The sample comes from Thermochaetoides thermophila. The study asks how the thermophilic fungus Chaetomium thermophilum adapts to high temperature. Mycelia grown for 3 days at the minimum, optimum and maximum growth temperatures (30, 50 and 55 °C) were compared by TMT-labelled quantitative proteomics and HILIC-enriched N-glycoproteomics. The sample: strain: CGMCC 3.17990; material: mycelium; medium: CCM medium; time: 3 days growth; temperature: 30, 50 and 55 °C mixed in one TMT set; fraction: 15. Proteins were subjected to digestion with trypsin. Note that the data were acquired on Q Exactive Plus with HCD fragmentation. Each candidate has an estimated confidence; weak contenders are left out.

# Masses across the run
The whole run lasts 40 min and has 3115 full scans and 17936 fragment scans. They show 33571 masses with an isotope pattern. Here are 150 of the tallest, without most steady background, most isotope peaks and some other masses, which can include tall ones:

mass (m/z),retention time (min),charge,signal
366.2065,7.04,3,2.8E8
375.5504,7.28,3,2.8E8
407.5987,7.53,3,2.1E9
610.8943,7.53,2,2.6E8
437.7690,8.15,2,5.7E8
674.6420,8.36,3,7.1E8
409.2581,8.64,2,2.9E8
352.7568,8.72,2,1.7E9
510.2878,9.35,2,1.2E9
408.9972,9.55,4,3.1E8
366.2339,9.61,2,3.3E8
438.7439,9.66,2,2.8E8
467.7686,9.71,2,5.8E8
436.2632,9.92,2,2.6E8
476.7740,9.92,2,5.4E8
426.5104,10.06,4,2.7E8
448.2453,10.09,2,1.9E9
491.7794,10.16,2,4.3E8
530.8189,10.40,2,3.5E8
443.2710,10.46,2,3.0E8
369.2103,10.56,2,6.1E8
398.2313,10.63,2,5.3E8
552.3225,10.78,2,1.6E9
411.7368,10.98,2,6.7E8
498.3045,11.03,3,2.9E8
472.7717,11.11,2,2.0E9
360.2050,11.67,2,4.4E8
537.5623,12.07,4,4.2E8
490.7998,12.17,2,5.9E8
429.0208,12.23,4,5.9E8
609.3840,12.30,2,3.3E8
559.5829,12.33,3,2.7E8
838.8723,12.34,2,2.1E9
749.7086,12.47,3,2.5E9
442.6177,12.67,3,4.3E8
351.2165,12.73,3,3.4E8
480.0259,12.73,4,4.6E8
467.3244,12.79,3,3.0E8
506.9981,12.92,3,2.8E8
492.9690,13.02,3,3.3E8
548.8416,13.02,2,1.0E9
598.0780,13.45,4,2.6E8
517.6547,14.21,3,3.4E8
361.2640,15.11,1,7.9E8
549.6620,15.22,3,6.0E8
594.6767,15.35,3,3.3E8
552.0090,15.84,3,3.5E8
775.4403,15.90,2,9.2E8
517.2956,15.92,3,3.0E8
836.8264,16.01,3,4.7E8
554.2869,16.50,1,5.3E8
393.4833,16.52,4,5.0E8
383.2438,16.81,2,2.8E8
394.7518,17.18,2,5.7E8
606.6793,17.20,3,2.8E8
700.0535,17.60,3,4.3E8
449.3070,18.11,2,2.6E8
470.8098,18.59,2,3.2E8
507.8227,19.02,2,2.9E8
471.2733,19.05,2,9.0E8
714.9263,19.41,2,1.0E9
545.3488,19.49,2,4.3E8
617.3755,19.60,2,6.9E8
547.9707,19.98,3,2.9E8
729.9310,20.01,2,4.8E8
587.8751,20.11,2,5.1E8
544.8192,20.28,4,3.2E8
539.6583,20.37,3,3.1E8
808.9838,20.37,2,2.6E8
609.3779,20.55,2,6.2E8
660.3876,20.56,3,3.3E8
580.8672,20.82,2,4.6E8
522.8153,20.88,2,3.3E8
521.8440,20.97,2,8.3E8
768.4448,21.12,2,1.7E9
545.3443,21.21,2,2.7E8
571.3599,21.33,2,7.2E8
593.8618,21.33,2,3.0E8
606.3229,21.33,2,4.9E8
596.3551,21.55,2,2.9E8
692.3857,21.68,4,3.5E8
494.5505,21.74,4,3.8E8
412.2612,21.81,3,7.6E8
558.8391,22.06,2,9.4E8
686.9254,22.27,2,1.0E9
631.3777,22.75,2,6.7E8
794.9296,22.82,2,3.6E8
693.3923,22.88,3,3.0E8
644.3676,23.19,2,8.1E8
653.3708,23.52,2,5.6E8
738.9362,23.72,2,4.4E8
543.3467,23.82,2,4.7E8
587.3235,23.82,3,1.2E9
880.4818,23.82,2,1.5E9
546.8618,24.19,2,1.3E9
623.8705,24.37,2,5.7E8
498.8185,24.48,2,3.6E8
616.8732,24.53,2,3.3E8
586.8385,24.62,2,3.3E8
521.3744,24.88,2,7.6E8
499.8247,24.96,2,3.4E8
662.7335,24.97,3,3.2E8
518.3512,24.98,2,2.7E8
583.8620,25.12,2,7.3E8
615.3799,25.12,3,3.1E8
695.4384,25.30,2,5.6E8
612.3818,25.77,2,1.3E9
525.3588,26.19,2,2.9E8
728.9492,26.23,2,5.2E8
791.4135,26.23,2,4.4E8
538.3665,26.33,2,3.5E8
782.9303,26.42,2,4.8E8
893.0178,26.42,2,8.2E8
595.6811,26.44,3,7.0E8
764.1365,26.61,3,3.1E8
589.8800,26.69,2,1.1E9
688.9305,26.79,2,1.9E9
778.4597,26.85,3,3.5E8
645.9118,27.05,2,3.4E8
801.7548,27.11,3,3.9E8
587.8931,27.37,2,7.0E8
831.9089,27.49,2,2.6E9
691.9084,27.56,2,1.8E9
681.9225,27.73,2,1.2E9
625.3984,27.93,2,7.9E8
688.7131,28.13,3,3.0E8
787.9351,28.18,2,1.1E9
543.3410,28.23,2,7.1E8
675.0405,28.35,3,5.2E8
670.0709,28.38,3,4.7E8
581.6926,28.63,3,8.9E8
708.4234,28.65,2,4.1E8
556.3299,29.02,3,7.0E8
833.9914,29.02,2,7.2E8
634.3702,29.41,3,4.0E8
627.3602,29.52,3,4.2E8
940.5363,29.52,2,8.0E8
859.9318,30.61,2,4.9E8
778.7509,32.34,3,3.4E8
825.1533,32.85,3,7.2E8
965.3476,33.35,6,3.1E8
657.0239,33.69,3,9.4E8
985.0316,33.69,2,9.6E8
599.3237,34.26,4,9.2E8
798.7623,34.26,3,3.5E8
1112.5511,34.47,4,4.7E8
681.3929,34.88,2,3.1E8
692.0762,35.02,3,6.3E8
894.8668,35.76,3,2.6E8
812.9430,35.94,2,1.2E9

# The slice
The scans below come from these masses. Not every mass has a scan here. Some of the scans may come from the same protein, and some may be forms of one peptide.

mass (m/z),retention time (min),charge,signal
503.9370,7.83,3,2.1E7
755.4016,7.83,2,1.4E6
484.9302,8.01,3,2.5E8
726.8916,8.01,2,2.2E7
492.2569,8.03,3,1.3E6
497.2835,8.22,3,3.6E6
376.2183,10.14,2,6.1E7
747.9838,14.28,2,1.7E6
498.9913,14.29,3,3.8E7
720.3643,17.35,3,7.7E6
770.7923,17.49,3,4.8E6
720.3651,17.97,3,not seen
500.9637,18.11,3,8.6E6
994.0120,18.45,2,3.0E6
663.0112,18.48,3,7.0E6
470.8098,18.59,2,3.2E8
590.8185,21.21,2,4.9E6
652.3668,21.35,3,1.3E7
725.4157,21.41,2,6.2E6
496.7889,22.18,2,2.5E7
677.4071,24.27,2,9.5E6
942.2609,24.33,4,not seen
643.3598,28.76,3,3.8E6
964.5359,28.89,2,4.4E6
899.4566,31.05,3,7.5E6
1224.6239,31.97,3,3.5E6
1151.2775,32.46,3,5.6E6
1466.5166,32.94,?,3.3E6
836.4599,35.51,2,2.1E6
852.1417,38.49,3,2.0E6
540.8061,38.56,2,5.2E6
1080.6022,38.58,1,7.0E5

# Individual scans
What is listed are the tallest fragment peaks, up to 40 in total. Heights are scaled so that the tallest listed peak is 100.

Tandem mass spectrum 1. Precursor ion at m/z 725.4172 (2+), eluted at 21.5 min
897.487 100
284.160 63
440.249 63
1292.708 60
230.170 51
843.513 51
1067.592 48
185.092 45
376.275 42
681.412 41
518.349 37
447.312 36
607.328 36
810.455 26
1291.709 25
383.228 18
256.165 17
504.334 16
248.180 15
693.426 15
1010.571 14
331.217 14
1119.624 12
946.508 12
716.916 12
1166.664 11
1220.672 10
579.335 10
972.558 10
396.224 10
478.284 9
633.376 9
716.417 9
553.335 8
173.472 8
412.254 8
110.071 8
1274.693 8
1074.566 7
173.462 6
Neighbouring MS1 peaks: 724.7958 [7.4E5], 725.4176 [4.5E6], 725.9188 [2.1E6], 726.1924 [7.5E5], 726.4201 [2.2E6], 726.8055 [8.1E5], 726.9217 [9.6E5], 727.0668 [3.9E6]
What each peak is:
230.170 tag ion
843.513 y5
376.275 y1
607.328 b3
504.334 y2
331.217 b1
1119.624 y7
946.508 b6
716.916 prec-H2O^2+ iso1
579.335 a3
972.558 y6
478.284 b2
633.376 y3
716.417 prec-H2O^2+
1074.566 b7
ID: [+229.1629]-TFQ[+0.9840]PLEQK[+229.1629]
Estimated confidence: 0.99
Source protein: Putative nitroreductase family protein (CTHT_0068060, G0SGZ0, Chaetomium thermophilum)

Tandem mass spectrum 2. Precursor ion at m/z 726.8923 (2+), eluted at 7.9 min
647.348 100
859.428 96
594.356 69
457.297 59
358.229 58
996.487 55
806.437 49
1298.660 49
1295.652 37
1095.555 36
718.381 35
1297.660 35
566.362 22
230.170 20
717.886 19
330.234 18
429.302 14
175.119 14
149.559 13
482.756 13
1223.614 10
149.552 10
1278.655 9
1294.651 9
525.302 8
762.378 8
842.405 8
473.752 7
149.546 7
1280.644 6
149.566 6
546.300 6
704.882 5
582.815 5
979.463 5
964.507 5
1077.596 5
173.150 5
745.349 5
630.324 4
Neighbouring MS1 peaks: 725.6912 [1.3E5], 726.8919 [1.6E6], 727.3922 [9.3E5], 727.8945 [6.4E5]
What each peak is:
647.348 y6
859.428 y8
594.356 b3
457.297 b2
358.229 b1
996.487 y9
806.437 b5
1095.555 y10
718.381 prec-NH3^2+
566.362 a3
230.170 tag ion
717.886 prec-H2O^2+
330.234 a1
429.302 a2
175.119 y1
482.756 b7^2+
1278.655 b10
762.378 y7
842.405 y8-NH3
473.752 b7-H2O^2+
546.300 y5
582.815 b9^2+
979.463 y9-NH3
964.507 b7
1077.596 b8
745.349 y7-NH3
630.324 y6-NH3
ID: [+229.1629]-QVHPDTGISNR
Estimated confidence: 0.99
Source protein: Histone H2B (CTHT_0048210, G0SAY2, Chaetomium thermophilum)

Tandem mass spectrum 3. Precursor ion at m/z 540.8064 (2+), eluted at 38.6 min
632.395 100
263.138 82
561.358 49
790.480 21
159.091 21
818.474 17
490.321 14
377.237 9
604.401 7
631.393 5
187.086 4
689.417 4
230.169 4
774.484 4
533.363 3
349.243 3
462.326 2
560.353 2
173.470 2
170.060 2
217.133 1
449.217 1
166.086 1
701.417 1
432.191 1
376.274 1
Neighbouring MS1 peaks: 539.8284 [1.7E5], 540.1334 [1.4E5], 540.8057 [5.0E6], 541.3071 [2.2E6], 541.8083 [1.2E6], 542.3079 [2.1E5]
What each peak is:
632.395 b4
263.138 y2
561.358 b3
790.480 a5
159.091 immonium W
818.474 b5
490.321 b2
377.237 b1
604.401 a4
230.169 tag ion
533.363 a3
349.243 a1
462.326 a2
449.217 y3
166.086 y1
ID: [+229.1629]-FLAAWPF
Estimated confidence: 0.99
Source protein: Succinate dehydrogenase cytochrome-like protein (CTHT_0027650, G0S771, Chaetomium thermophilum)

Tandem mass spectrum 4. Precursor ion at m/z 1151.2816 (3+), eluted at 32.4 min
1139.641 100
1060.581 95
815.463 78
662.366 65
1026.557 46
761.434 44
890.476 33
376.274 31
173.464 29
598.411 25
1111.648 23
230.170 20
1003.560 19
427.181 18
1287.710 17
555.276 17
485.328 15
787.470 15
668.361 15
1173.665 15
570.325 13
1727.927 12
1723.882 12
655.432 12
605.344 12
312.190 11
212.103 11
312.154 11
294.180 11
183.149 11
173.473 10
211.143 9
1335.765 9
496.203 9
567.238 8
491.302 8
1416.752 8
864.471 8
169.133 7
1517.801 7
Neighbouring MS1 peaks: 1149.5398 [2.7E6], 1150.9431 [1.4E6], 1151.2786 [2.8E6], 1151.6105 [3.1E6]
What each peak is:
1139.641 b9
1060.581 y8
815.463 b6
662.366 y4
1026.557 b8
761.434 y5
890.476 y6
376.274 y1
598.411 b4
1111.648 a9
230.170 tag ion
1003.560 y7
427.181 int(PVDD)
1287.710 y10
555.276 int(PLTEN)
485.328 b3
787.470 a6
668.361 int(PLTENI)
1173.665 y9
1727.927 y14
1723.882 b15
655.432 b5
605.344 y3
312.190 int(PLT)
212.103 int(PN)
312.154 int(PVD)
294.180 int(PLT-H2O)
183.149 int(LP-CO)
211.143 int(LP)
1335.765 b11
491.302 y2
1416.752 y11
864.471 y14^2+
1517.801 y12
ID: [+229.1629]-VGVLGC[+57.0215]PNLPVDDSAPLTENIGLEVGNDK[+229.1629] via the M+1 peak
Estimated confidence: 0.99
Source protein: 3'(2'),5'-bisphosphate nucleotidase (CTHT_0043470, G0S8U6, Chaetomium thermophilum)

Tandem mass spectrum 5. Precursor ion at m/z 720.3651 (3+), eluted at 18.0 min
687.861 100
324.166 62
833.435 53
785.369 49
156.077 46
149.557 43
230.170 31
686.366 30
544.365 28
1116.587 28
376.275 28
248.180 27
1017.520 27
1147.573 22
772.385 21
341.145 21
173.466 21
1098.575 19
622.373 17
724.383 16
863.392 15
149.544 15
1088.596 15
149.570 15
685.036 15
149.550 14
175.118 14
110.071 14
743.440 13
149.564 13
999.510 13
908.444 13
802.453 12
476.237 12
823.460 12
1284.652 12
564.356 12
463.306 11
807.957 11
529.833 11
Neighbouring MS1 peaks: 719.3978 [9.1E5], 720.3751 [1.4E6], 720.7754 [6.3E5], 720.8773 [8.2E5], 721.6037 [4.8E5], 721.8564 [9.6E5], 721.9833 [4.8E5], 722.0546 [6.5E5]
What each peak is:
687.861 y12^2+
785.369 b5
230.170 tag ion
1147.573 y10
175.118 y1
476.237 b2
ID: [+229.1629]-DMPPDARPVLSSC[+57.0215]ESIR
Estimated confidence: 0.90
Source protein: N-acetyltransferase-like protein (CTHT_0036120, G0S7A1, Chaetomium thermophilum)
Another precursor seems to contribute: [+229.1629]-AEAANFPSVPAH, 2+, precursor 720.38. Ions: y1 156.077, y3 324.166, b5 686.366, b6 833.435, b8 1017.520, b9 1116.587

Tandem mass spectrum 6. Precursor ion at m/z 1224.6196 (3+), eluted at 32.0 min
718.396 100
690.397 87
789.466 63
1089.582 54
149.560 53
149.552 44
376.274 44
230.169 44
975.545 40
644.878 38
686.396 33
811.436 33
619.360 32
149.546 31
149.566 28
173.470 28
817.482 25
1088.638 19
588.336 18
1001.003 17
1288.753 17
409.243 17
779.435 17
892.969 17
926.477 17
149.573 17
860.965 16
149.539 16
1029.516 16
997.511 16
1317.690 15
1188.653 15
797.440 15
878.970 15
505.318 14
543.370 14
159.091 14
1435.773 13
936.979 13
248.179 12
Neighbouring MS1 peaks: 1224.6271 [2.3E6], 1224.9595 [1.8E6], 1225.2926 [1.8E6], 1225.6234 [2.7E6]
What each peak is:
718.396 b9^2+
690.397 y4
789.466 y5
1089.582 y7
376.274 y1
230.169 tag ion
975.545 y6
644.878 b8^2+
811.436 b10^2+
619.360 y3
817.482 b3
1088.638 b6
588.336 b7^2+
1001.003 b13^2+
1288.753 b8
409.243 b3^2+
892.969 b11^2+
1029.516 b14^2+
1317.690 y9
1188.653 y8
505.318 y2
159.091 immonium W
1435.773 b9
ID: [+229.1629]-DK[+229.1629]DSIASLM[+15.9949]WYSEGPAEEVNWVANEK[+229.1629]
Estimated confidence: 0.99
Source protein: N-acetyltransferase-like protein (CTHT_0036120, G0S7A1, Chaetomium thermophilum)

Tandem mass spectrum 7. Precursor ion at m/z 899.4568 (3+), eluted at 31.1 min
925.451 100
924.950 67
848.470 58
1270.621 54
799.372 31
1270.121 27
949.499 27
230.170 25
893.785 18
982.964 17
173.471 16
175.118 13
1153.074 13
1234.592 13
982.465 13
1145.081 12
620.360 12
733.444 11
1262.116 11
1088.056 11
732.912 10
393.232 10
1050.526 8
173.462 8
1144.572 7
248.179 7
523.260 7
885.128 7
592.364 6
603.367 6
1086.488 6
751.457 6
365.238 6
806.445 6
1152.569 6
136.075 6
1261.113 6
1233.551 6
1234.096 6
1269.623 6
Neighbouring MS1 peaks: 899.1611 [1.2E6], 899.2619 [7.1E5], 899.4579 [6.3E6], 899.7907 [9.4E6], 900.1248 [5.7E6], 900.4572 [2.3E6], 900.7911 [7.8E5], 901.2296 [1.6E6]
What each peak is:
925.451 y13^2+ iso1
924.950 y13^2+
848.470 b6
799.372 y6
949.499 b13^2+
230.170 tag ion
893.785 prec-NH3^3+
982.964 y14^2+ iso1
175.118 y1
1153.074 y18^2+ iso1
982.465 y14^2+
1145.081 b16^2+ iso1
620.360 b4
733.444 b5
393.232 b1
1144.572 b16^2+
523.260 y4
592.364 a4
603.367 b7^2+
1086.488 y9
365.238 a1
1152.569 y18^2+
136.075 immonium Y
1233.551 y10
ID: [+229.1629]-YGGLLN[+0.9840]K[+229.1629]EEFTADFENYAR
Estimated confidence: 0.99
Source protein: beta-glucosidase (CTHT_0070390, G0SHK8, Chaetomium thermophilum)

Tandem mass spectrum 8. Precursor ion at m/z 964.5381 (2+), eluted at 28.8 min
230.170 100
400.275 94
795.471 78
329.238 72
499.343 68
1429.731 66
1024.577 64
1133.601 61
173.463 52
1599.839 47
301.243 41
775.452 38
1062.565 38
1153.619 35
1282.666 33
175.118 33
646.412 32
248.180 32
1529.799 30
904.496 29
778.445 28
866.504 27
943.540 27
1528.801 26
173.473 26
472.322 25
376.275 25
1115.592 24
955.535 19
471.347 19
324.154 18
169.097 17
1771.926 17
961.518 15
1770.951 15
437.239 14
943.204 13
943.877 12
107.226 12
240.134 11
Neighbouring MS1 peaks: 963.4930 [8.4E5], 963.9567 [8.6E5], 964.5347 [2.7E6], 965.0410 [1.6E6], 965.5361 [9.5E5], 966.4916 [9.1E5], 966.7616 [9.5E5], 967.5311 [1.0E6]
What each peak is:
230.170 tag ion
400.275 b2
795.471 y7
329.238 b1
499.343 b3
1429.731 y13
1024.577 y10
1133.601 b9
1599.839 y15
301.243 a1
775.452 b5
1062.565 b8
1153.619 y11
1282.666 y12
175.118 y1
646.412 b4
1529.799 y14 iso1
904.496 b6
778.445 y7-NH3
866.504 y8
1528.801 y14
472.322 y4
1115.592 b9-H2O
955.535 prec-H2O^2+
471.347 a3
324.154 int(PPE)
169.097 int(AP)
961.518 b7
437.239 int(PPEL)
ID: [+229.1629]-VAVFEEGTAPPELLAR
Estimated confidence: 0.99
Source protein: Putative transporter protein (CTHT_0004080, G0RZT1, Chaetomium thermophilum)

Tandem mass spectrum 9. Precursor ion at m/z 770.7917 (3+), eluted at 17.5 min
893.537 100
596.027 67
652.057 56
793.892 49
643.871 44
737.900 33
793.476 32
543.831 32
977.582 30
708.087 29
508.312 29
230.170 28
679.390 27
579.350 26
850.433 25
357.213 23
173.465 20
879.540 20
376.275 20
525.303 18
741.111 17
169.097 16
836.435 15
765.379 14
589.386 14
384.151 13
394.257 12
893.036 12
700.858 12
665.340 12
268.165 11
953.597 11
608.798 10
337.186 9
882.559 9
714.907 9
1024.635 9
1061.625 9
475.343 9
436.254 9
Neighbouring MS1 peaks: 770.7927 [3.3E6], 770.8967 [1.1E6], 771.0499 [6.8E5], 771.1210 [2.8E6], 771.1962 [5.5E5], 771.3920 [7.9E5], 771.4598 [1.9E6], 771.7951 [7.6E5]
What each peak is:
893.537 b11^2+
643.871 b8^2+
543.831 b6^2+
977.582 b13^2+
508.312 b5^2+
230.170 tag ion
679.390 b9^2+
579.350 b7^2+
357.213 y4
525.303 y6
169.097 int(PA)
394.257 b3^2+
268.165 int(PAV)
953.597 y8
337.186 int(PAPA)
882.559 y7
714.907 b10^2+
1024.635 y9
1061.625 b15^2+
436.254 int(PAPAV)
ID: [+229.1629]-K[+229.1629]AEVEAAEAAK[+229.1629]PAPAVA
Estimated confidence: 0.99
Source protein: beta-glucosidase (CTHT_0070390, G0SHK8, Chaetomium thermophilum)

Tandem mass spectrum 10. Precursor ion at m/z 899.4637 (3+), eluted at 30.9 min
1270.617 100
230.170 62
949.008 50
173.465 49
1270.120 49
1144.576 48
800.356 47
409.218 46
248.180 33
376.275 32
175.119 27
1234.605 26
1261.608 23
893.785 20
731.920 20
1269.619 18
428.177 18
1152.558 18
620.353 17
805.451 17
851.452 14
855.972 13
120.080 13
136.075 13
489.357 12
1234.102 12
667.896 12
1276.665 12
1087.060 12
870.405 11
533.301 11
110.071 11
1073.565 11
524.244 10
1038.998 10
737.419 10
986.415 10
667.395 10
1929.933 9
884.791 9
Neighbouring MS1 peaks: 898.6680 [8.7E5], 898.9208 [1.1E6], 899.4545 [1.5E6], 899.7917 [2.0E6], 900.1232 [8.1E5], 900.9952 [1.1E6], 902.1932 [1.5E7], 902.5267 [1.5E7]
The same precursor as scan 7 and at about the same time. A modification may sit on another residue here, which would move the fragments between the two sites. The peaks in common include that scan's b4, b16^2+, y1 and y18^2+.
What each peak is:
230.170 tag ion
949.008 b13^2+
1144.576 b16^2+
800.356 y6
409.218 y3
175.119 y1
1261.608 b18^2+
893.785 prec-NH3^3+
731.920 b9^2+
1152.558 y18^2+
620.353 b4
805.451 b10^2+
855.972 b11^2+
120.080 immonium F
136.075 immonium Y
667.896 b8^2+ iso1
1087.060 b15^2+
524.244 y4
1038.998 y15^2+
986.415 y8
667.395 b8^2+
ID: [+229.1629]-YGGLLNK[+229.1629]EEFTADFEN[+0.9840]YAR
Estimated confidence: 0.90
Source protein: beta-glucosidase (CTHT_0070390, G0SHK8, Chaetomium thermophilum)

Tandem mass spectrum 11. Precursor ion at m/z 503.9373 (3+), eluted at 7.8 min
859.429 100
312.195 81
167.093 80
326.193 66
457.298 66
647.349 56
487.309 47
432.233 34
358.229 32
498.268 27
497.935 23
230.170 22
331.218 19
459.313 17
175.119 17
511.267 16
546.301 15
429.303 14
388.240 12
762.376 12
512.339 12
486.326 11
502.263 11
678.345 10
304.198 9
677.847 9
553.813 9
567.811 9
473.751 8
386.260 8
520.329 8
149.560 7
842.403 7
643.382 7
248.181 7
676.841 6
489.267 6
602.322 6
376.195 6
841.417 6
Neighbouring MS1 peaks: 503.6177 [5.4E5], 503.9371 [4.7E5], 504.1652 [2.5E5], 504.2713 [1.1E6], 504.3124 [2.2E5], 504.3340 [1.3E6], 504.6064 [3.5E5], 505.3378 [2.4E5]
Relative to scan 2, this peptide measures about 57.02 Da heavier. Shared peaks include scan 2's b1, b2, y1, y5, y6, y7 and y8. Shifted by that mass, divided by the ion's charge: that scan's b7^2+ to 511.267.
What each peak is:
859.429 y8
326.193 b3^2+
457.298 b2
647.349 y6
432.233 b5^2+
358.229 b1
498.268 prec-NH3^3+
497.935 prec-H2O^3+
230.170 tag ion
175.119 y1
511.267 b7^2+
546.301 y5
429.303 a2
762.376 y7
502.263 b7-H2O^2+
567.811 b8^2+
473.751 b6-H2O^2+
842.403 y8-NH3
602.322 b9-H2O^2+
376.195 y3
841.417 y8-H2O
ID: [+229.1629]-QVH[+57.0215]PDTGISNR
Estimated confidence: 0.90
Source protein: Histone H2B (CTHT_0048210, G0SAY2, Chaetomium thermophilum)

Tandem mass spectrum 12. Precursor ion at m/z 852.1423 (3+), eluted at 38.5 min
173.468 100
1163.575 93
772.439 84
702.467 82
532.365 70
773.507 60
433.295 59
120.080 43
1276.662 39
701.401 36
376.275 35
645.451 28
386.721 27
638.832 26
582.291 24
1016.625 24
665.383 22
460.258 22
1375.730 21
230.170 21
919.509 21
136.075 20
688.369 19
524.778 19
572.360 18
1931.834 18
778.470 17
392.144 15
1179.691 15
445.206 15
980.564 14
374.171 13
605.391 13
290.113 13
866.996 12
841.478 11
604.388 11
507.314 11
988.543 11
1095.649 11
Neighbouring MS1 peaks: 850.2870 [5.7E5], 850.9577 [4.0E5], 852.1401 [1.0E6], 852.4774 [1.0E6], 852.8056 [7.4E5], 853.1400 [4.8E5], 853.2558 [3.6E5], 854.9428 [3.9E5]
What each peak is:
1163.575 b9
772.439 b6
702.467 y5
532.365 y3
773.507 y6
433.295 y2
120.080 immonium F
1276.662 b10
701.401 b5
376.275 y1
645.451 y4
1016.625 y9
1375.730 b11
230.170 tag ion
919.509 b7
136.075 immonium Y
572.360 b4
392.144 int(FED)
1179.691 y10
ID: [+229.1629]-TAAVEAFEDIVYGSVAGIVGK[+229.1629]
Estimated confidence: 0.99
Source protein: Putative mitochondrial ornithine carrier protein (CTHT_0054440, G0SBQ8, Chaetomium thermophilum)

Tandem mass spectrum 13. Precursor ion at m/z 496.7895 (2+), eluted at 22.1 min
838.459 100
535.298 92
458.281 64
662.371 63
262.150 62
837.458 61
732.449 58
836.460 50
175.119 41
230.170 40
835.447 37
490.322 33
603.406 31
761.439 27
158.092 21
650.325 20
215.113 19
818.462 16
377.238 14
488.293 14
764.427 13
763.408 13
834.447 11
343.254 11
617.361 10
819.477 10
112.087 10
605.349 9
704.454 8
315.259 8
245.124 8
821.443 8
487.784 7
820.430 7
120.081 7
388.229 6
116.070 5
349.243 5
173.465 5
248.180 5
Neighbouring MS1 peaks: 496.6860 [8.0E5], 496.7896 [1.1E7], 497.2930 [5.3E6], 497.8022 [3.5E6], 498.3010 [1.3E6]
What each peak is:
535.298 y5
458.281 b2
662.371 b4
175.119 y1
230.170 tag ion
761.439 b5
158.092 y1-NH3
650.325 y6
215.113 y2-NH3
818.462 b6
343.254 b1
112.087 immonium R-NH3
605.349 b3
315.259 a1
487.784 prec-H2O^2+
120.081 immonium F
388.229 y4
ID: [+229.1629]-LDFGVGR
Estimated confidence: 0.99
Source protein: 3'(2'),5'-bisphosphate nucleotidase (CTHT_0043470, G0S8U6, Chaetomium thermophilum)

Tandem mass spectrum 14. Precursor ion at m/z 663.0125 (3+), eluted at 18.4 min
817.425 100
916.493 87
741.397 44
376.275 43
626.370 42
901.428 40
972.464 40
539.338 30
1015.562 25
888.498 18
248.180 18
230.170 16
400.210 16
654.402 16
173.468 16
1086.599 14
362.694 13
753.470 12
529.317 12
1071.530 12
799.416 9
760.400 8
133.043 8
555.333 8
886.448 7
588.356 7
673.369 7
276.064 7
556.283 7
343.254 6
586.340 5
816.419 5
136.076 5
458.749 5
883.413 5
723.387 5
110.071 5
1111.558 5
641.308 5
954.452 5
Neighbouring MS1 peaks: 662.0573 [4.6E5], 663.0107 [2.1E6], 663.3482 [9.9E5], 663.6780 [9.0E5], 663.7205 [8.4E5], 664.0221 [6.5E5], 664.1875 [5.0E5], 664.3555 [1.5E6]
What each peak is:
817.425 b7
916.493 b8
741.397 y4
376.275 y1
626.370 y3
901.428 y5
972.464 y6
539.338 y2
1015.562 b9
888.498 a8
230.170 tag ion
1086.599 b10
529.317 b3
1071.530 y7
799.416 b7-H2O
760.400 b6
133.043 immonium C(cam)
673.369 b5
276.064 int(C[+57.0215]D)
343.254 b1
586.340 b4
136.076 immonium Y
883.413 y5-H2O
723.387 y4-H2O
954.452 y6-H2O
ID: [+229.1629]-IADGSSGVVAC[+57.0215]DSYK[+229.1629]
Estimated confidence: 0.99
Source protein: beta-glucosidase (CTHT_0070390, G0SHK8, Chaetomium thermophilum)

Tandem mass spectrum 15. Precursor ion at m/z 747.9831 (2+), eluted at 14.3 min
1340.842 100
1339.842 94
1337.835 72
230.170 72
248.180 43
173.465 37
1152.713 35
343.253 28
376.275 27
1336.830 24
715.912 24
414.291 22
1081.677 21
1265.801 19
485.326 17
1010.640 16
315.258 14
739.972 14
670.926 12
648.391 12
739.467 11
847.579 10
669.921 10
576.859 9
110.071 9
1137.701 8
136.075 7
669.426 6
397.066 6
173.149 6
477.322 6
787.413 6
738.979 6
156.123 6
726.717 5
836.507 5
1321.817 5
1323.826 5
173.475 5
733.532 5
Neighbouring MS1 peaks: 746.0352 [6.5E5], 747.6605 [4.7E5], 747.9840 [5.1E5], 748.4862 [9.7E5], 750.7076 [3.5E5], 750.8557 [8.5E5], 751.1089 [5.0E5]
What each peak is:
230.170 tag ion
1152.713 y6
343.253 b1
376.275 y1
414.291 b2
1081.677 y5
485.326 b3
1010.640 y4
315.258 a1
739.972 prec-NH3^2+ iso1
648.391 b4
739.467 prec-NH3^2+
847.579 y3
576.859 y6^2+
136.075 immonium Y
738.979 prec-H2O^2+
733.532 y2
ID: [+229.1629]-LAAYNK[+229.1629]K[+229.1629]
Estimated confidence: 0.99
Source protein: Histone H2B (CTHT_0048210, G0SAY2, Chaetomium thermophilum)

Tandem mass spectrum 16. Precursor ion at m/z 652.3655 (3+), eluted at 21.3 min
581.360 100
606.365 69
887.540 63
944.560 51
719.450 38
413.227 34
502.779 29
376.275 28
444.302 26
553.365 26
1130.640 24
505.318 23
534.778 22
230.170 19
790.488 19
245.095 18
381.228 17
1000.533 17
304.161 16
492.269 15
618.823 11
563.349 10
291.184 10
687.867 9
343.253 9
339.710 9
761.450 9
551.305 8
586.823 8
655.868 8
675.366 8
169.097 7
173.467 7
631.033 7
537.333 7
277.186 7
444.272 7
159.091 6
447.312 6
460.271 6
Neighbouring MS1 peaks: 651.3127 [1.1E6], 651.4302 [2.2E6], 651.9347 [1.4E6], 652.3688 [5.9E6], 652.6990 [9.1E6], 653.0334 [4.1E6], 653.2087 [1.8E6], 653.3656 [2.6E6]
What each peak is:
581.360 b3
606.365 y3
887.540 y6
944.560 y7
719.450 y4
413.227 b5^2+
376.275 y1
444.302 b2
553.365 a3
1130.640 y8
505.318 y2
534.778 b7^2+
230.170 tag ion
790.488 y5
245.095 int(PM[+15.9949])
618.823 b9^2+
563.349 b3-H2O
291.184 b3^2+
687.867 y10^2+
343.253 b1
339.710 b4^2+
761.450 b5-CH4SO
655.868 y10-CH4SO^2+
675.366 b10^2+
169.097 int(PA)
631.033 prec-CH4SO^3+
444.272 y6^2+
159.091 immonium W
ID: [+229.1629]-LTHPM[+15.9949]WGPALTEK[+229.1629]
Estimated confidence: 0.99
Source protein: N-acetyltransferase-like protein (CTHT_0036120, G0S7A1, Chaetomium thermophilum)

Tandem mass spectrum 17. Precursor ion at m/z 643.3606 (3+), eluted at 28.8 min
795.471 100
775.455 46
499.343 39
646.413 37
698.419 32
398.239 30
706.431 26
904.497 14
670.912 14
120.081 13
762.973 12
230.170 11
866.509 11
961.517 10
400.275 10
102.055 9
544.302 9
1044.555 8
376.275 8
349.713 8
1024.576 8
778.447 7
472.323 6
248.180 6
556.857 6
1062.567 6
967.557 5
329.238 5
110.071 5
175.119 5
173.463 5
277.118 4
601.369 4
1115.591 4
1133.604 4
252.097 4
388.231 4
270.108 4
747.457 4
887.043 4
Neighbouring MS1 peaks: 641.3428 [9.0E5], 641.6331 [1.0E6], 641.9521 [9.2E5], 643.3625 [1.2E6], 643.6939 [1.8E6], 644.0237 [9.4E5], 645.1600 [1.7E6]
Same neutral mass as scan 8, in a different charge state and at about the same time. Shared peaks include scan 8's b7, b8, b9, y1, y4, y7, y8 and y10.
What each peak is:
795.471 y7
775.455 b5
499.343 b3
646.413 b4
698.419 y6
398.239 y7^2+
904.497 b6
120.081 immonium F
230.170 tag ion
866.509 y8
961.517 b7
400.275 b2
102.055 immonium E
1044.555 b8-H2O
349.713 y6^2+
1024.576 y10
778.447 y7-NH3
472.323 y4
1062.567 b8
967.557 y9
329.238 b1
175.119 y1
277.118 int(FE)
601.369 y5
1115.591 b9-H2O
1133.604 b9
747.457 a5
ID: [+229.1629]-VAVFEEGTAPPELLAR
Estimated confidence: 0.99
Source protein: Putative transporter protein (CTHT_0004080, G0RZT1, Chaetomium thermophilum)

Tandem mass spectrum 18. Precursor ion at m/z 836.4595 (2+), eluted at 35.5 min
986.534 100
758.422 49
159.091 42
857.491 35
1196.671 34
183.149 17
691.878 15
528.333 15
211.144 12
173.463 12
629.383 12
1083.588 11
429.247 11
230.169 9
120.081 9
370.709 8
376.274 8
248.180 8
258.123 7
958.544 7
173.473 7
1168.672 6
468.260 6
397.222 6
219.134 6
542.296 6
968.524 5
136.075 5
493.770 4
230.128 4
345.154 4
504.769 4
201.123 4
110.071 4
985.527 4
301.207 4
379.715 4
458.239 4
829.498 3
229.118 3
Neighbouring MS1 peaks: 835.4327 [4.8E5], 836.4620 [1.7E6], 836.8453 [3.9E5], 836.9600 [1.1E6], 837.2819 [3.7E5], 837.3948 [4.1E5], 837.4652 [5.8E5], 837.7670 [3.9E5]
What each peak is:
986.534 b8
758.422 b6
159.091 immonium W
857.491 b7
1196.671 b10
183.149 int(PI-CO)
528.333 b4
211.144 int(PI)
629.383 b5
1083.588 b9
230.169 tag ion
258.123 int(WA)
958.544 a8
1168.672 a10
468.260 int(PIWA)
397.222 int(PIW)
219.134 y2
968.524 b8-H2O
230.128 int(WA-CO)
345.154 int(WAS)
201.123 y2-H2O
301.207 b1
458.239 y4-H2O
829.498 a7
229.118 int(EV)
ID: [+229.1629]-AAGVTEVEPIWASL
Estimated confidence: 0.99
Source protein: Large ribosomal subunit protein P1 (CTHT_0063710, G0SEG9, Chaetomium thermophilum)

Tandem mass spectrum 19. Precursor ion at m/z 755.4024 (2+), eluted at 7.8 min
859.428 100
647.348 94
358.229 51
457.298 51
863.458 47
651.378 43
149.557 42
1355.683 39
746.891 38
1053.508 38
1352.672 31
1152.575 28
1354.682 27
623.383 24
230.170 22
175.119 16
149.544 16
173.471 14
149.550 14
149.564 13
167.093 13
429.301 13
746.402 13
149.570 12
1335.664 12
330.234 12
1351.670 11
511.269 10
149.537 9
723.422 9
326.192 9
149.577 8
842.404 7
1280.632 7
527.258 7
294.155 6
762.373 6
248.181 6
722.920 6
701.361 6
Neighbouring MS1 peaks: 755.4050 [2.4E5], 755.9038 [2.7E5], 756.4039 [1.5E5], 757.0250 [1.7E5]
The same neutral mass as scan 11, at another charge and at about the same time. Shared peaks include that scan's b1, b2, b7^2+, y1, y6, y7 and y8.
What each peak is:
859.428 y8
647.348 y6
358.229 b1
457.298 b2
863.458 b5
651.378 b3
746.891 prec-NH3^2+
1053.508 y9
1152.575 y10
623.383 a3
230.170 tag ion
175.119 y1
429.301 a2
746.402 prec-H2O^2+
330.234 a1
511.269 b7^2+
842.404 y8-NH3
527.258 y9^2+
294.155 int(VH[+57.0215])
762.373 y7
ID: [+229.1629]-QVH[+57.0215]PDTGISNR
Estimated confidence: 0.90
Source protein: Histone H2B (CTHT_0048210, G0SAY2, Chaetomium thermophilum)

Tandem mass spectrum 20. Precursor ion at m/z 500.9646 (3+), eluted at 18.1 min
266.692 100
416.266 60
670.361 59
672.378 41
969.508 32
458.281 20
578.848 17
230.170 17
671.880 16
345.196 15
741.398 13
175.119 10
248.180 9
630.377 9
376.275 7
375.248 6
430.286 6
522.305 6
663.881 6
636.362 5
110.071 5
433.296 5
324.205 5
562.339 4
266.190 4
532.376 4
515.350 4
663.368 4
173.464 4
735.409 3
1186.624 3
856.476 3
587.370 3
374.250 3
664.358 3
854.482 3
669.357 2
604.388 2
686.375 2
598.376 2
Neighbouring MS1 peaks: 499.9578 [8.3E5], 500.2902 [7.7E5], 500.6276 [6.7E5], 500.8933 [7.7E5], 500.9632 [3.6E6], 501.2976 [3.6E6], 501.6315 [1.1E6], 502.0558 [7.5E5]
What each peak is:
266.692 y2^2+
416.266 y5^2+
670.361 b4
969.508 b7
458.281 b2
578.848 y8^2+
230.170 tag ion
345.196 b1
741.398 b5
175.119 y1
630.377 y3-NH3
430.286 a2
522.305 y7^2+
663.881 b8^2+
324.205 y3^2+
532.376 y2
515.350 y2-NH3
854.482 b6
ID: [+229.1629]-DLPDALDK[+229.1629]R
Estimated confidence: 0.99
Source protein: beta-glucosidase (CTHT_0070390, G0SHK8, Chaetomium thermophilum)

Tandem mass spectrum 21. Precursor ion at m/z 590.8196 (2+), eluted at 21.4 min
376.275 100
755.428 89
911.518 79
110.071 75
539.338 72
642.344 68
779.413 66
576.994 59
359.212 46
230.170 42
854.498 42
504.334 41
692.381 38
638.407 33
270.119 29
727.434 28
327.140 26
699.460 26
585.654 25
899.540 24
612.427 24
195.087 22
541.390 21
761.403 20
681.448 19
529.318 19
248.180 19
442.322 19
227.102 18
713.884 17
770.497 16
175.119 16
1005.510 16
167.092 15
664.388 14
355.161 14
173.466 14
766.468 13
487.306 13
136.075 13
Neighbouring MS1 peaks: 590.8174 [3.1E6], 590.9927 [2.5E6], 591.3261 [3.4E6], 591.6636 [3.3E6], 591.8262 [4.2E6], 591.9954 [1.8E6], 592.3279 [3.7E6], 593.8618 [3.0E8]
What each peak is:
755.428 b4
911.518 b6
110.071 immonium H
642.344 b3
359.212 b1
230.170 tag ion
854.498 b5
270.119 y2
727.434 a4
327.140 y3
ID: [+229.1629]-EPWIVGHN
Estimated confidence: 0.95
Source protein: beta-glucosidase (CTHT_0070390, G0SHK8, Chaetomium thermophilum)

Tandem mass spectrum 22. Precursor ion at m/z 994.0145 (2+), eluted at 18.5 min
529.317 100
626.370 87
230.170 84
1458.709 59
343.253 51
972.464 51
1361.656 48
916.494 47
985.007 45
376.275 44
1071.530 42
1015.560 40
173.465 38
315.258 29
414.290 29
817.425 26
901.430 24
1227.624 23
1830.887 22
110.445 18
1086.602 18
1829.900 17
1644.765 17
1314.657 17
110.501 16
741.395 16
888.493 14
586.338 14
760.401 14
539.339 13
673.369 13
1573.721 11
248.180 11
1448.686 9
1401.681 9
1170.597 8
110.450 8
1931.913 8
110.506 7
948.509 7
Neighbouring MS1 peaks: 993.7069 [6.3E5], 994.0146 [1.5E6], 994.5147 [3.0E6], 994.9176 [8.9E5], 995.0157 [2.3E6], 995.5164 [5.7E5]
Same neutral mass as scan 14, at another charge and at about the same time. The peaks in common include that scan's b10, y1, y2, y3, y4, y5, y6 and y7.
What each peak is:
529.317 b3
626.370 y3
230.170 tag ion
1458.709 y12
343.253 b1
972.464 y6
1361.656 b12
916.494 b8
985.007 prec-H2O^2+
376.275 y1
1071.530 y7
1015.560 b9
315.258 a1
414.290 b2
817.425 b7
901.430 y5
1227.624 y9
1086.602 b10
1644.765 y14
1314.657 y10
741.395 y4
888.493 a8
586.338 b4
760.401 b6
539.339 y2
673.369 b5
1573.721 y13
1448.686 b13
1401.681 y11
1170.597 y8
ID: [+229.1629]-IADGSSGVVAC[+57.0215]DSYK[+229.1629]
Estimated confidence: 0.99
Source protein: beta-glucosidase (CTHT_0070390, G0SHK8, Chaetomium thermophilum)

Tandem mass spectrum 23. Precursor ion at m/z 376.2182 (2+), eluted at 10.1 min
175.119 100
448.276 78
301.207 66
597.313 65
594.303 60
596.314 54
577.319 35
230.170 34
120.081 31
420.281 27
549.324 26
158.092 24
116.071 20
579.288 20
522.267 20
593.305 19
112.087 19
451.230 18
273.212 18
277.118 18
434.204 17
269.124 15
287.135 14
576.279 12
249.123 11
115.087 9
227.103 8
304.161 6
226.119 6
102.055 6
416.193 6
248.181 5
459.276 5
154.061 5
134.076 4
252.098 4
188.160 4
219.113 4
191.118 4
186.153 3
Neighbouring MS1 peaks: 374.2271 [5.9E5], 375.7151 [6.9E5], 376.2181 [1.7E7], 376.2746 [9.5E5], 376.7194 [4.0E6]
What each peak is: no assignments
ID: no confident match

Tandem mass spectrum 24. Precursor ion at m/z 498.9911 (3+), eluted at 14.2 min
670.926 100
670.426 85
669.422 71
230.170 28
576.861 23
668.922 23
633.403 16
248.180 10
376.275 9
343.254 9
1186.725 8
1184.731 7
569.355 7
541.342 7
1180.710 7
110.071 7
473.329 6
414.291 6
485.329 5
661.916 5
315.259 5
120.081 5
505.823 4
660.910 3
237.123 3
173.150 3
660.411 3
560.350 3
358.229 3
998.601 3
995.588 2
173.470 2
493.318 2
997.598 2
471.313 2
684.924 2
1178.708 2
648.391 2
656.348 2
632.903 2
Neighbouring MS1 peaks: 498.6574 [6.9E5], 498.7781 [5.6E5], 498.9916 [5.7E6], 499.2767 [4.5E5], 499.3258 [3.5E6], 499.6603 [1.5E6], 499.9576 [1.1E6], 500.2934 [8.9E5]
The same neutral mass as scan 15, at another charge and at about the same time. Recurring here: that scan's b1, b2, b3, b4, y1 and y6^2+.
What each peak is:
230.170 tag ion
576.861 y6^2+
376.275 y1
343.254 b1
541.342 y5^2+
414.291 b2
485.329 b3
315.259 a1
505.823 y4^2+
560.350 b6^2+
493.318 prec-NH3^3+
648.391 b4
ID: [+229.1629]-LAAYNK[+229.1629]K[+229.1629]
Estimated confidence: 0.99
Source protein: Histone H2B (CTHT_0048210, G0SAY2, Chaetomium thermophilum)

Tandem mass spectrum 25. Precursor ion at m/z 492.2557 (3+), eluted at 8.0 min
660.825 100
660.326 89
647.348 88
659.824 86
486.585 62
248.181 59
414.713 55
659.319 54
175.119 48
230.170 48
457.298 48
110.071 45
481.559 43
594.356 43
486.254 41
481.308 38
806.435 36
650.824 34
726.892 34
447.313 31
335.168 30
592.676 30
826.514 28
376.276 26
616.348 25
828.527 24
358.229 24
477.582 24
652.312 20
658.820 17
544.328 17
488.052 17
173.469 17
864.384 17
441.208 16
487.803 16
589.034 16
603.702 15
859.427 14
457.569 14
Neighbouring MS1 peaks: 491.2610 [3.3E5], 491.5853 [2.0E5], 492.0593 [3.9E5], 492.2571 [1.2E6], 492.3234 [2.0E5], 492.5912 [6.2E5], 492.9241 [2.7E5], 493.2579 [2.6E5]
Compared with scan 2, this peptide measures about 21.98 Da heavier. Shared peaks include that scan's b1, b2, b3, y1 and y6.
What each peak is:
647.348 y6
486.585 prec-NH3^3+
414.713 b5^2+
175.119 y1
230.170 tag ion
457.298 b2
110.071 immonium H
594.356 b3
486.254 prec-H2O^3+
650.824 b10^2+
358.229 b1
864.384 y8-NH3
441.208 y8^2+
ID: [+229.1629]-QVHPDTGISNR with a sodium ion in place of a proton (+21.982 Da) (unlocalised)
Estimated confidence: 0.90
Source protein: Histone H2B (CTHT_0048210, G0SAY2, Chaetomium thermophilum)

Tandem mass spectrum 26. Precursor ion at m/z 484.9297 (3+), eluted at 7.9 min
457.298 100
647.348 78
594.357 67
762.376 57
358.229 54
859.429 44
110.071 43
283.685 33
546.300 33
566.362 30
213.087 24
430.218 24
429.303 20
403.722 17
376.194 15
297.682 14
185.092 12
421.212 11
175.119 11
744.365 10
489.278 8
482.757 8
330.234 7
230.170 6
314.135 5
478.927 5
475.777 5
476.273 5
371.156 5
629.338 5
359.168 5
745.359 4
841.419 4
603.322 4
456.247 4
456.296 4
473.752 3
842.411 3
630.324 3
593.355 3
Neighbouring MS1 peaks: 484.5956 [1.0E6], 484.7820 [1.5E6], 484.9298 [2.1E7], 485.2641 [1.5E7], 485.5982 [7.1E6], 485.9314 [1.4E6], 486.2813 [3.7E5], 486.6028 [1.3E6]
The same neutral mass as scan 2, in a different charge state and at about the same time. Recurring here: scan 2's b2, b3, b7^2+, y1, y5, y6, y7 and y8.
What each peak is:
457.298 b2
647.348 y6
594.357 b3
762.376 y7
358.229 b1
859.429 y8
110.071 immonium H
546.300 y5
566.362 a3
213.087 int(PD)
430.218 y8^2+
429.303 a2
403.722 b5^2+
376.194 y3
297.682 b3^2+
185.092 int(PD-CO)
421.212 y8-H2O^2+
175.119 y1
744.365 y7-H2O
489.278 y4
482.757 b7^2+
330.234 a1
230.170 tag ion
314.135 int(PDT)
478.927 prec-H2O^3+
371.156 int(PDTG)
629.338 y6-H2O
359.168 y3-NH3
841.419 y8-H2O
473.752 b7-H2O^2+
630.324 y6-NH3
ID: [+229.1629]-QVHPDTGISNR
Estimated confidence: 0.99
Source protein: Histone H2B (CTHT_0048210, G0SAY2, Chaetomium thermophilum)

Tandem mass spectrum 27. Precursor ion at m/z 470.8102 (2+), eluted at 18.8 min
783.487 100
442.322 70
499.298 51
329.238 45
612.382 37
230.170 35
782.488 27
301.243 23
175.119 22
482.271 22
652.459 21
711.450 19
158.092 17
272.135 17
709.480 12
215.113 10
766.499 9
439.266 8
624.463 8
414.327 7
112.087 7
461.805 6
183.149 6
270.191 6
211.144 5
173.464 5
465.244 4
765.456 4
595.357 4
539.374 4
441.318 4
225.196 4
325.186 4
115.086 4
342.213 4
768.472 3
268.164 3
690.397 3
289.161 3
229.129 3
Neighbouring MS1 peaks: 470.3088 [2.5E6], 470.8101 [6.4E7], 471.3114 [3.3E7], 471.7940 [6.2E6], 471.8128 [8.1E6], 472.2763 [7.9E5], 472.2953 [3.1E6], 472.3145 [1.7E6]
What each peak is:
442.322 b2
499.298 y5
329.238 b1
612.382 y6
230.170 tag ion
301.243 a1
175.119 y1
482.271 y5-NH3
652.459 b4
158.092 y1-NH3
272.135 y3-NH3
709.480 b5
215.113 y2-NH3
766.499 b6
624.463 a4
414.327 a2
112.087 immonium R-NH3
461.805 prec-H2O^2+
183.149 int(IP-CO)
211.144 int(IP)
595.357 y6-NH3
539.374 b3
325.186 int(PLGG)
268.164 int(PLG)
289.161 y3
ID: [+229.1629]-VIPLGGR
Estimated confidence: 0.99
Source protein: beta-glucosidase (CTHT_0070390, G0SHK8, Chaetomium thermophilum)

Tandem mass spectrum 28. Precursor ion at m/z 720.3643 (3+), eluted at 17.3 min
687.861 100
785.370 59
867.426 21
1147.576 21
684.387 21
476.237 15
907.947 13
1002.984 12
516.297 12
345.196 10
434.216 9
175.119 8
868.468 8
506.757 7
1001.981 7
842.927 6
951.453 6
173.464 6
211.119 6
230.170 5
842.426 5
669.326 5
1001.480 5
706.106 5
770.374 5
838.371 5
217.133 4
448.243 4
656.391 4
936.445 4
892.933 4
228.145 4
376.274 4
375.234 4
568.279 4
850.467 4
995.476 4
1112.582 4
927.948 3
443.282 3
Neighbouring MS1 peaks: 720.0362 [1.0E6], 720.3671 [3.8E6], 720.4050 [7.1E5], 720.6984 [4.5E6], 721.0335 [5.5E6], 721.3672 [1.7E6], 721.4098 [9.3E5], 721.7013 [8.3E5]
The same precursor as scan 5. Shared peaks include that scan's b2, b5, y1, y10 and y12^2+.
What each peak is:
687.861 y12^2+
785.370 b5
1147.576 y10
476.237 b2
907.947 y16^2+
345.196 b1
175.119 y1
506.757 b7^2+
842.927 y15^2+ iso1
951.453 y8
230.170 tag ion
842.426 y15^2+
838.371 y7
448.243 a2
936.445 b15^2+
892.933 b14^2+
228.145 int(AR)
375.234 y3
995.476 b7-NH3
ID: [+229.1629]-DMPPDARPVLSSC[+57.0215]ESIR
Estimated confidence: 0.99
Source protein: N-acetyltransferase-like protein (CTHT_0036120, G0S7A1, Chaetomium thermophilum)

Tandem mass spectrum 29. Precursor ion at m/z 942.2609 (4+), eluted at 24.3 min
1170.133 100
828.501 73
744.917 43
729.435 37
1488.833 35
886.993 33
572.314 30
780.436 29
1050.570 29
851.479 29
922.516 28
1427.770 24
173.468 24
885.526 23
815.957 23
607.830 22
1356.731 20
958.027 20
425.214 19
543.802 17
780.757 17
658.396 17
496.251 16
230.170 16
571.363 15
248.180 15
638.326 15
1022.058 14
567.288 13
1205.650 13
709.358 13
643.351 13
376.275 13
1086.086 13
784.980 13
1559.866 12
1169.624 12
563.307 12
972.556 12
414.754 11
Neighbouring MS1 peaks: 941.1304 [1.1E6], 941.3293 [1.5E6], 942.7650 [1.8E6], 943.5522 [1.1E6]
What each peak is:
1170.133 y21^2+
828.501 b6
744.917 y9^2+
729.435 b5
1488.833 y9
886.993 y13^2+
780.436 y10^2+
1050.570 y18^2+
851.479 y12^2+
922.516 y14^2+
1427.770 b15
885.526 b7
815.957 y11^2+
1356.731 b14
958.027 y15^2+
425.214 int(PAAGGA)
658.396 b4
230.170 tag ion
571.363 b3
1022.058 y17^2+
1205.650 y22^2+
376.275 y1
1086.086 y19^2+
1559.866 y10
972.556 b8
ID: [+229.1629]-DLLSAVGSGGGAAAAPAAGGAAAAAAAPAEEAK[+229.1629]EEK[+229.1629]
Estimated confidence: 0.99
Source protein: Large ribosomal subunit protein P1 (CTHT_0063710, G0SEG9, Chaetomium thermophilum)

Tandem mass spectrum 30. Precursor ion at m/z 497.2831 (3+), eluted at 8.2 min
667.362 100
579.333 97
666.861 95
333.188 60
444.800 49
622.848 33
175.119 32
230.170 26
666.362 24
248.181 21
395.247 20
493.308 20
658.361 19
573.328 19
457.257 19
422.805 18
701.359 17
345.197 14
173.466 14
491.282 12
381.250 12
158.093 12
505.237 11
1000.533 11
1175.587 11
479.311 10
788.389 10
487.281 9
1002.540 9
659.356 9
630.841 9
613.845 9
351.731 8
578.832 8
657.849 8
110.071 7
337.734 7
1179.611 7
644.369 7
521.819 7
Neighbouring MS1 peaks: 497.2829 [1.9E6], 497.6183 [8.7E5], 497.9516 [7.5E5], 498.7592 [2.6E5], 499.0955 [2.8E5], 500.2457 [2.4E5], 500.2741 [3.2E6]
What each peak is:
579.333 b7^2+
333.188 y3
622.848 b8^2+
175.119 y1
230.170 tag ion
395.247 b3^2+
493.308 b5^2+
658.361 b9^2+
573.328 y9^2+
701.359 y7
345.197 b1
491.282 prec-H2O^3+
158.093 y1-NH3
505.237 y5
788.389 y8
613.845 b8-H2O^2+
351.731 b2^2+
521.819 b6^2+
ID: [+229.1629]-N[+0.9840]K[+229.1629]SPVGDSAR
Estimated confidence: 0.99
Source protein: beta-glucosidase (CTHT_0070390, G0SHK8, Chaetomium thermophilum)

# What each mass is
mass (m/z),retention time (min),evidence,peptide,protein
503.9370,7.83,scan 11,[+229.1629]-QVH[+57.0215]PDTGISNR,Histone H2B (G0SAY2)
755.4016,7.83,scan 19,[+229.1629]-QVH[+57.0215]PDTGISNR,Histone H2B (G0SAY2)
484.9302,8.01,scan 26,[+229.1629]-QVHPDTGISNR,Histone H2B (G0SAY2)
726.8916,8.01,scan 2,[+229.1629]-QVHPDTGISNR,Histone H2B (G0SAY2)
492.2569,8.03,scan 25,[+229.1629]-QVHPDTGISNR with a sodium ion in place of a proton (+21.982 Da) (unlocalised),Histone H2B (G0SAY2)
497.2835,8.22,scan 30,[+229.1629]-N[+0.9840]K[+229.1629]SPVGDSAR,beta-glucosidase (G0SHK8)
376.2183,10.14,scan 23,not assigned,-
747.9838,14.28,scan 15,[+229.1629]-LAAYNK[+229.1629]K[+229.1629],Histone H2B (G0SAY2)
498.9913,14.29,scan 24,[+229.1629]-LAAYNK[+229.1629]K[+229.1629],Histone H2B (G0SAY2)
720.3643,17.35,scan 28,[+229.1629]-DMPPDARPVLSSC[+57.0215]ESIR,N-acetyltransferase-like protein (G0S7A1)
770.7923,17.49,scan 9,[+229.1629]-K[+229.1629]AEVEAAEAAK[+229.1629]PAPAVA,beta-glucosidase (G0SHK8)
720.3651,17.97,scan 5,[+229.1629]-DMPPDARPVLSSC[+57.0215]ESIR,N-acetyltransferase-like protein (G0S7A1)
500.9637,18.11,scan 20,[+229.1629]-DLPDALDK[+229.1629]R,beta-glucosidase (G0SHK8)
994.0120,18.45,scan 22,[+229.1629]-IADGSSGVVAC[+57.0215]DSYK[+229.1629],beta-glucosidase (G0SHK8)
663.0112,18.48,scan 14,[+229.1629]-IADGSSGVVAC[+57.0215]DSYK[+229.1629],beta-glucosidase (G0SHK8)
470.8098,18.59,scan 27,[+229.1629]-VIPLGGR,beta-glucosidase (G0SHK8)
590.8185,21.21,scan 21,[+229.1629]-EPWIVGHN,beta-glucosidase (G0SHK8)
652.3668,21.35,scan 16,[+229.1629]-LTHPM[+15.9949]WGPALTEK[+229.1629],N-acetyltransferase-like protein (G0S7A1)
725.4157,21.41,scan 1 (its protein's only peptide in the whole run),[+229.1629]-TFQ[+0.9840]PLEQK[+229.1629],Putative nitroreductase family protein (G0SGZ0) (rests on one peptide)
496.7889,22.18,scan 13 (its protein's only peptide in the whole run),[+229.1629]-LDFGVGR,"3'(2'),5'-bisphosphate nucleotidase (G0S8U6) (rests on one peptide)"
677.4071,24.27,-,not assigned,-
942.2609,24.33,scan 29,[+229.1629]-DLLSAVGSGGGAAAAPAAGGAAAAAAAPAEEAK[+229.1629]EEK[+229.1629],Large ribosomal subunit protein P1 (G0SEG9)
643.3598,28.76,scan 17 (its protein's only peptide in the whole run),[+229.1629]-VAVFEEGTAPPELLAR,Putative transporter protein (G0RZT1) (rests on one peptide)
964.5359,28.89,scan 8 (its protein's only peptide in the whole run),[+229.1629]-VAVFEEGTAPPELLAR,Putative transporter protein (G0RZT1) (rests on one peptide)
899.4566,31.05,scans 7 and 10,[+229.1629]-YGGLLN[+0.9840]K[+229.1629]EEFTADFENYAR,beta-glucosidase (G0SHK8)
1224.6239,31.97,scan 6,[+229.1629]-DK[+229.1629]DSIASLM[+15.9949]WYSEGPAEEVNWVANEK[+229.1629],N-acetyltransferase-like protein (G0S7A1)
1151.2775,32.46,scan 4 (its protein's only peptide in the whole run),[+229.1629]-VGVLGC[+57.0215]PNLPVDDSAPLTENIGLEVGNDK[+229.1629] via the M+1 peak,"3'(2'),5'-bisphosphate nucleotidase (G0S8U6) (rests on one peptide)"
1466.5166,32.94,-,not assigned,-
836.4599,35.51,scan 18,[+229.1629]-AAGVTEVEPIWASL,Large ribosomal subunit protein P1 (G0SEG9)
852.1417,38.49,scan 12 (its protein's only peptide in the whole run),[+229.1629]-TAAVEAFEDIVYGSVAGIVGK[+229.1629],Putative mitochondrial ornithine carrier protein (G0SBQ8) (rests on one peptide)
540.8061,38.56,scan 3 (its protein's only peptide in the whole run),[+229.1629]-FLAAWPF,Succinate dehydrogenase cytochrome-like protein (G0S771) (rests on one peptide)
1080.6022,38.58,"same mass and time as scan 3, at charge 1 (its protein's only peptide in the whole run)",[+229.1629]-FLAAWPF,Succinate dehydrogenase cytochrome-like protein (G0S771) (rests on one peptide)

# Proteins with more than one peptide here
- Scans 2, 11, 15, 19, 24, 25 and 26: 2 peptides of Histone H2B (CTHT_0048210, G0SAY2, Chaetomium thermophilum). These scans cover residues 61-71 and 94-100 of its 140 residues.
- Scans 4 and 13: 2 peptides of 3'(2'),5'-bisphosphate nucleotidase (CTHT_0043470, G0S8U6, Chaetomium thermophilum). These scans cover residues 165-193 and 321-327 of its 358 residues.
- Scans 5, 6, 16 and 28: 3 peptides of N-acetyltransferase-like protein (CTHT_0036120, G0S7A1, Chaetomium thermophilum). These scans cover residues 62-74, 103-119 and 377-402 of its 406 residues.
- Scans 7, 9, 10, 14, 20, 21, 22, 27 and 30: 7 peptides of beta-glucosidase (CTHT_0070390, G0SHK8, Chaetomium thermophilum). These scans cover residues 42-56, 82-88, 122-149, 189-206 and 475-491 of its 500 residues.
- Scans 18 and 29: 2 peptides of Large ribosomal subunit protein P1 (CTHT_0063710, G0SEG9, Chaetomium thermophilum). These scans cover residues 33-46 and 58-93 of its 111 residues.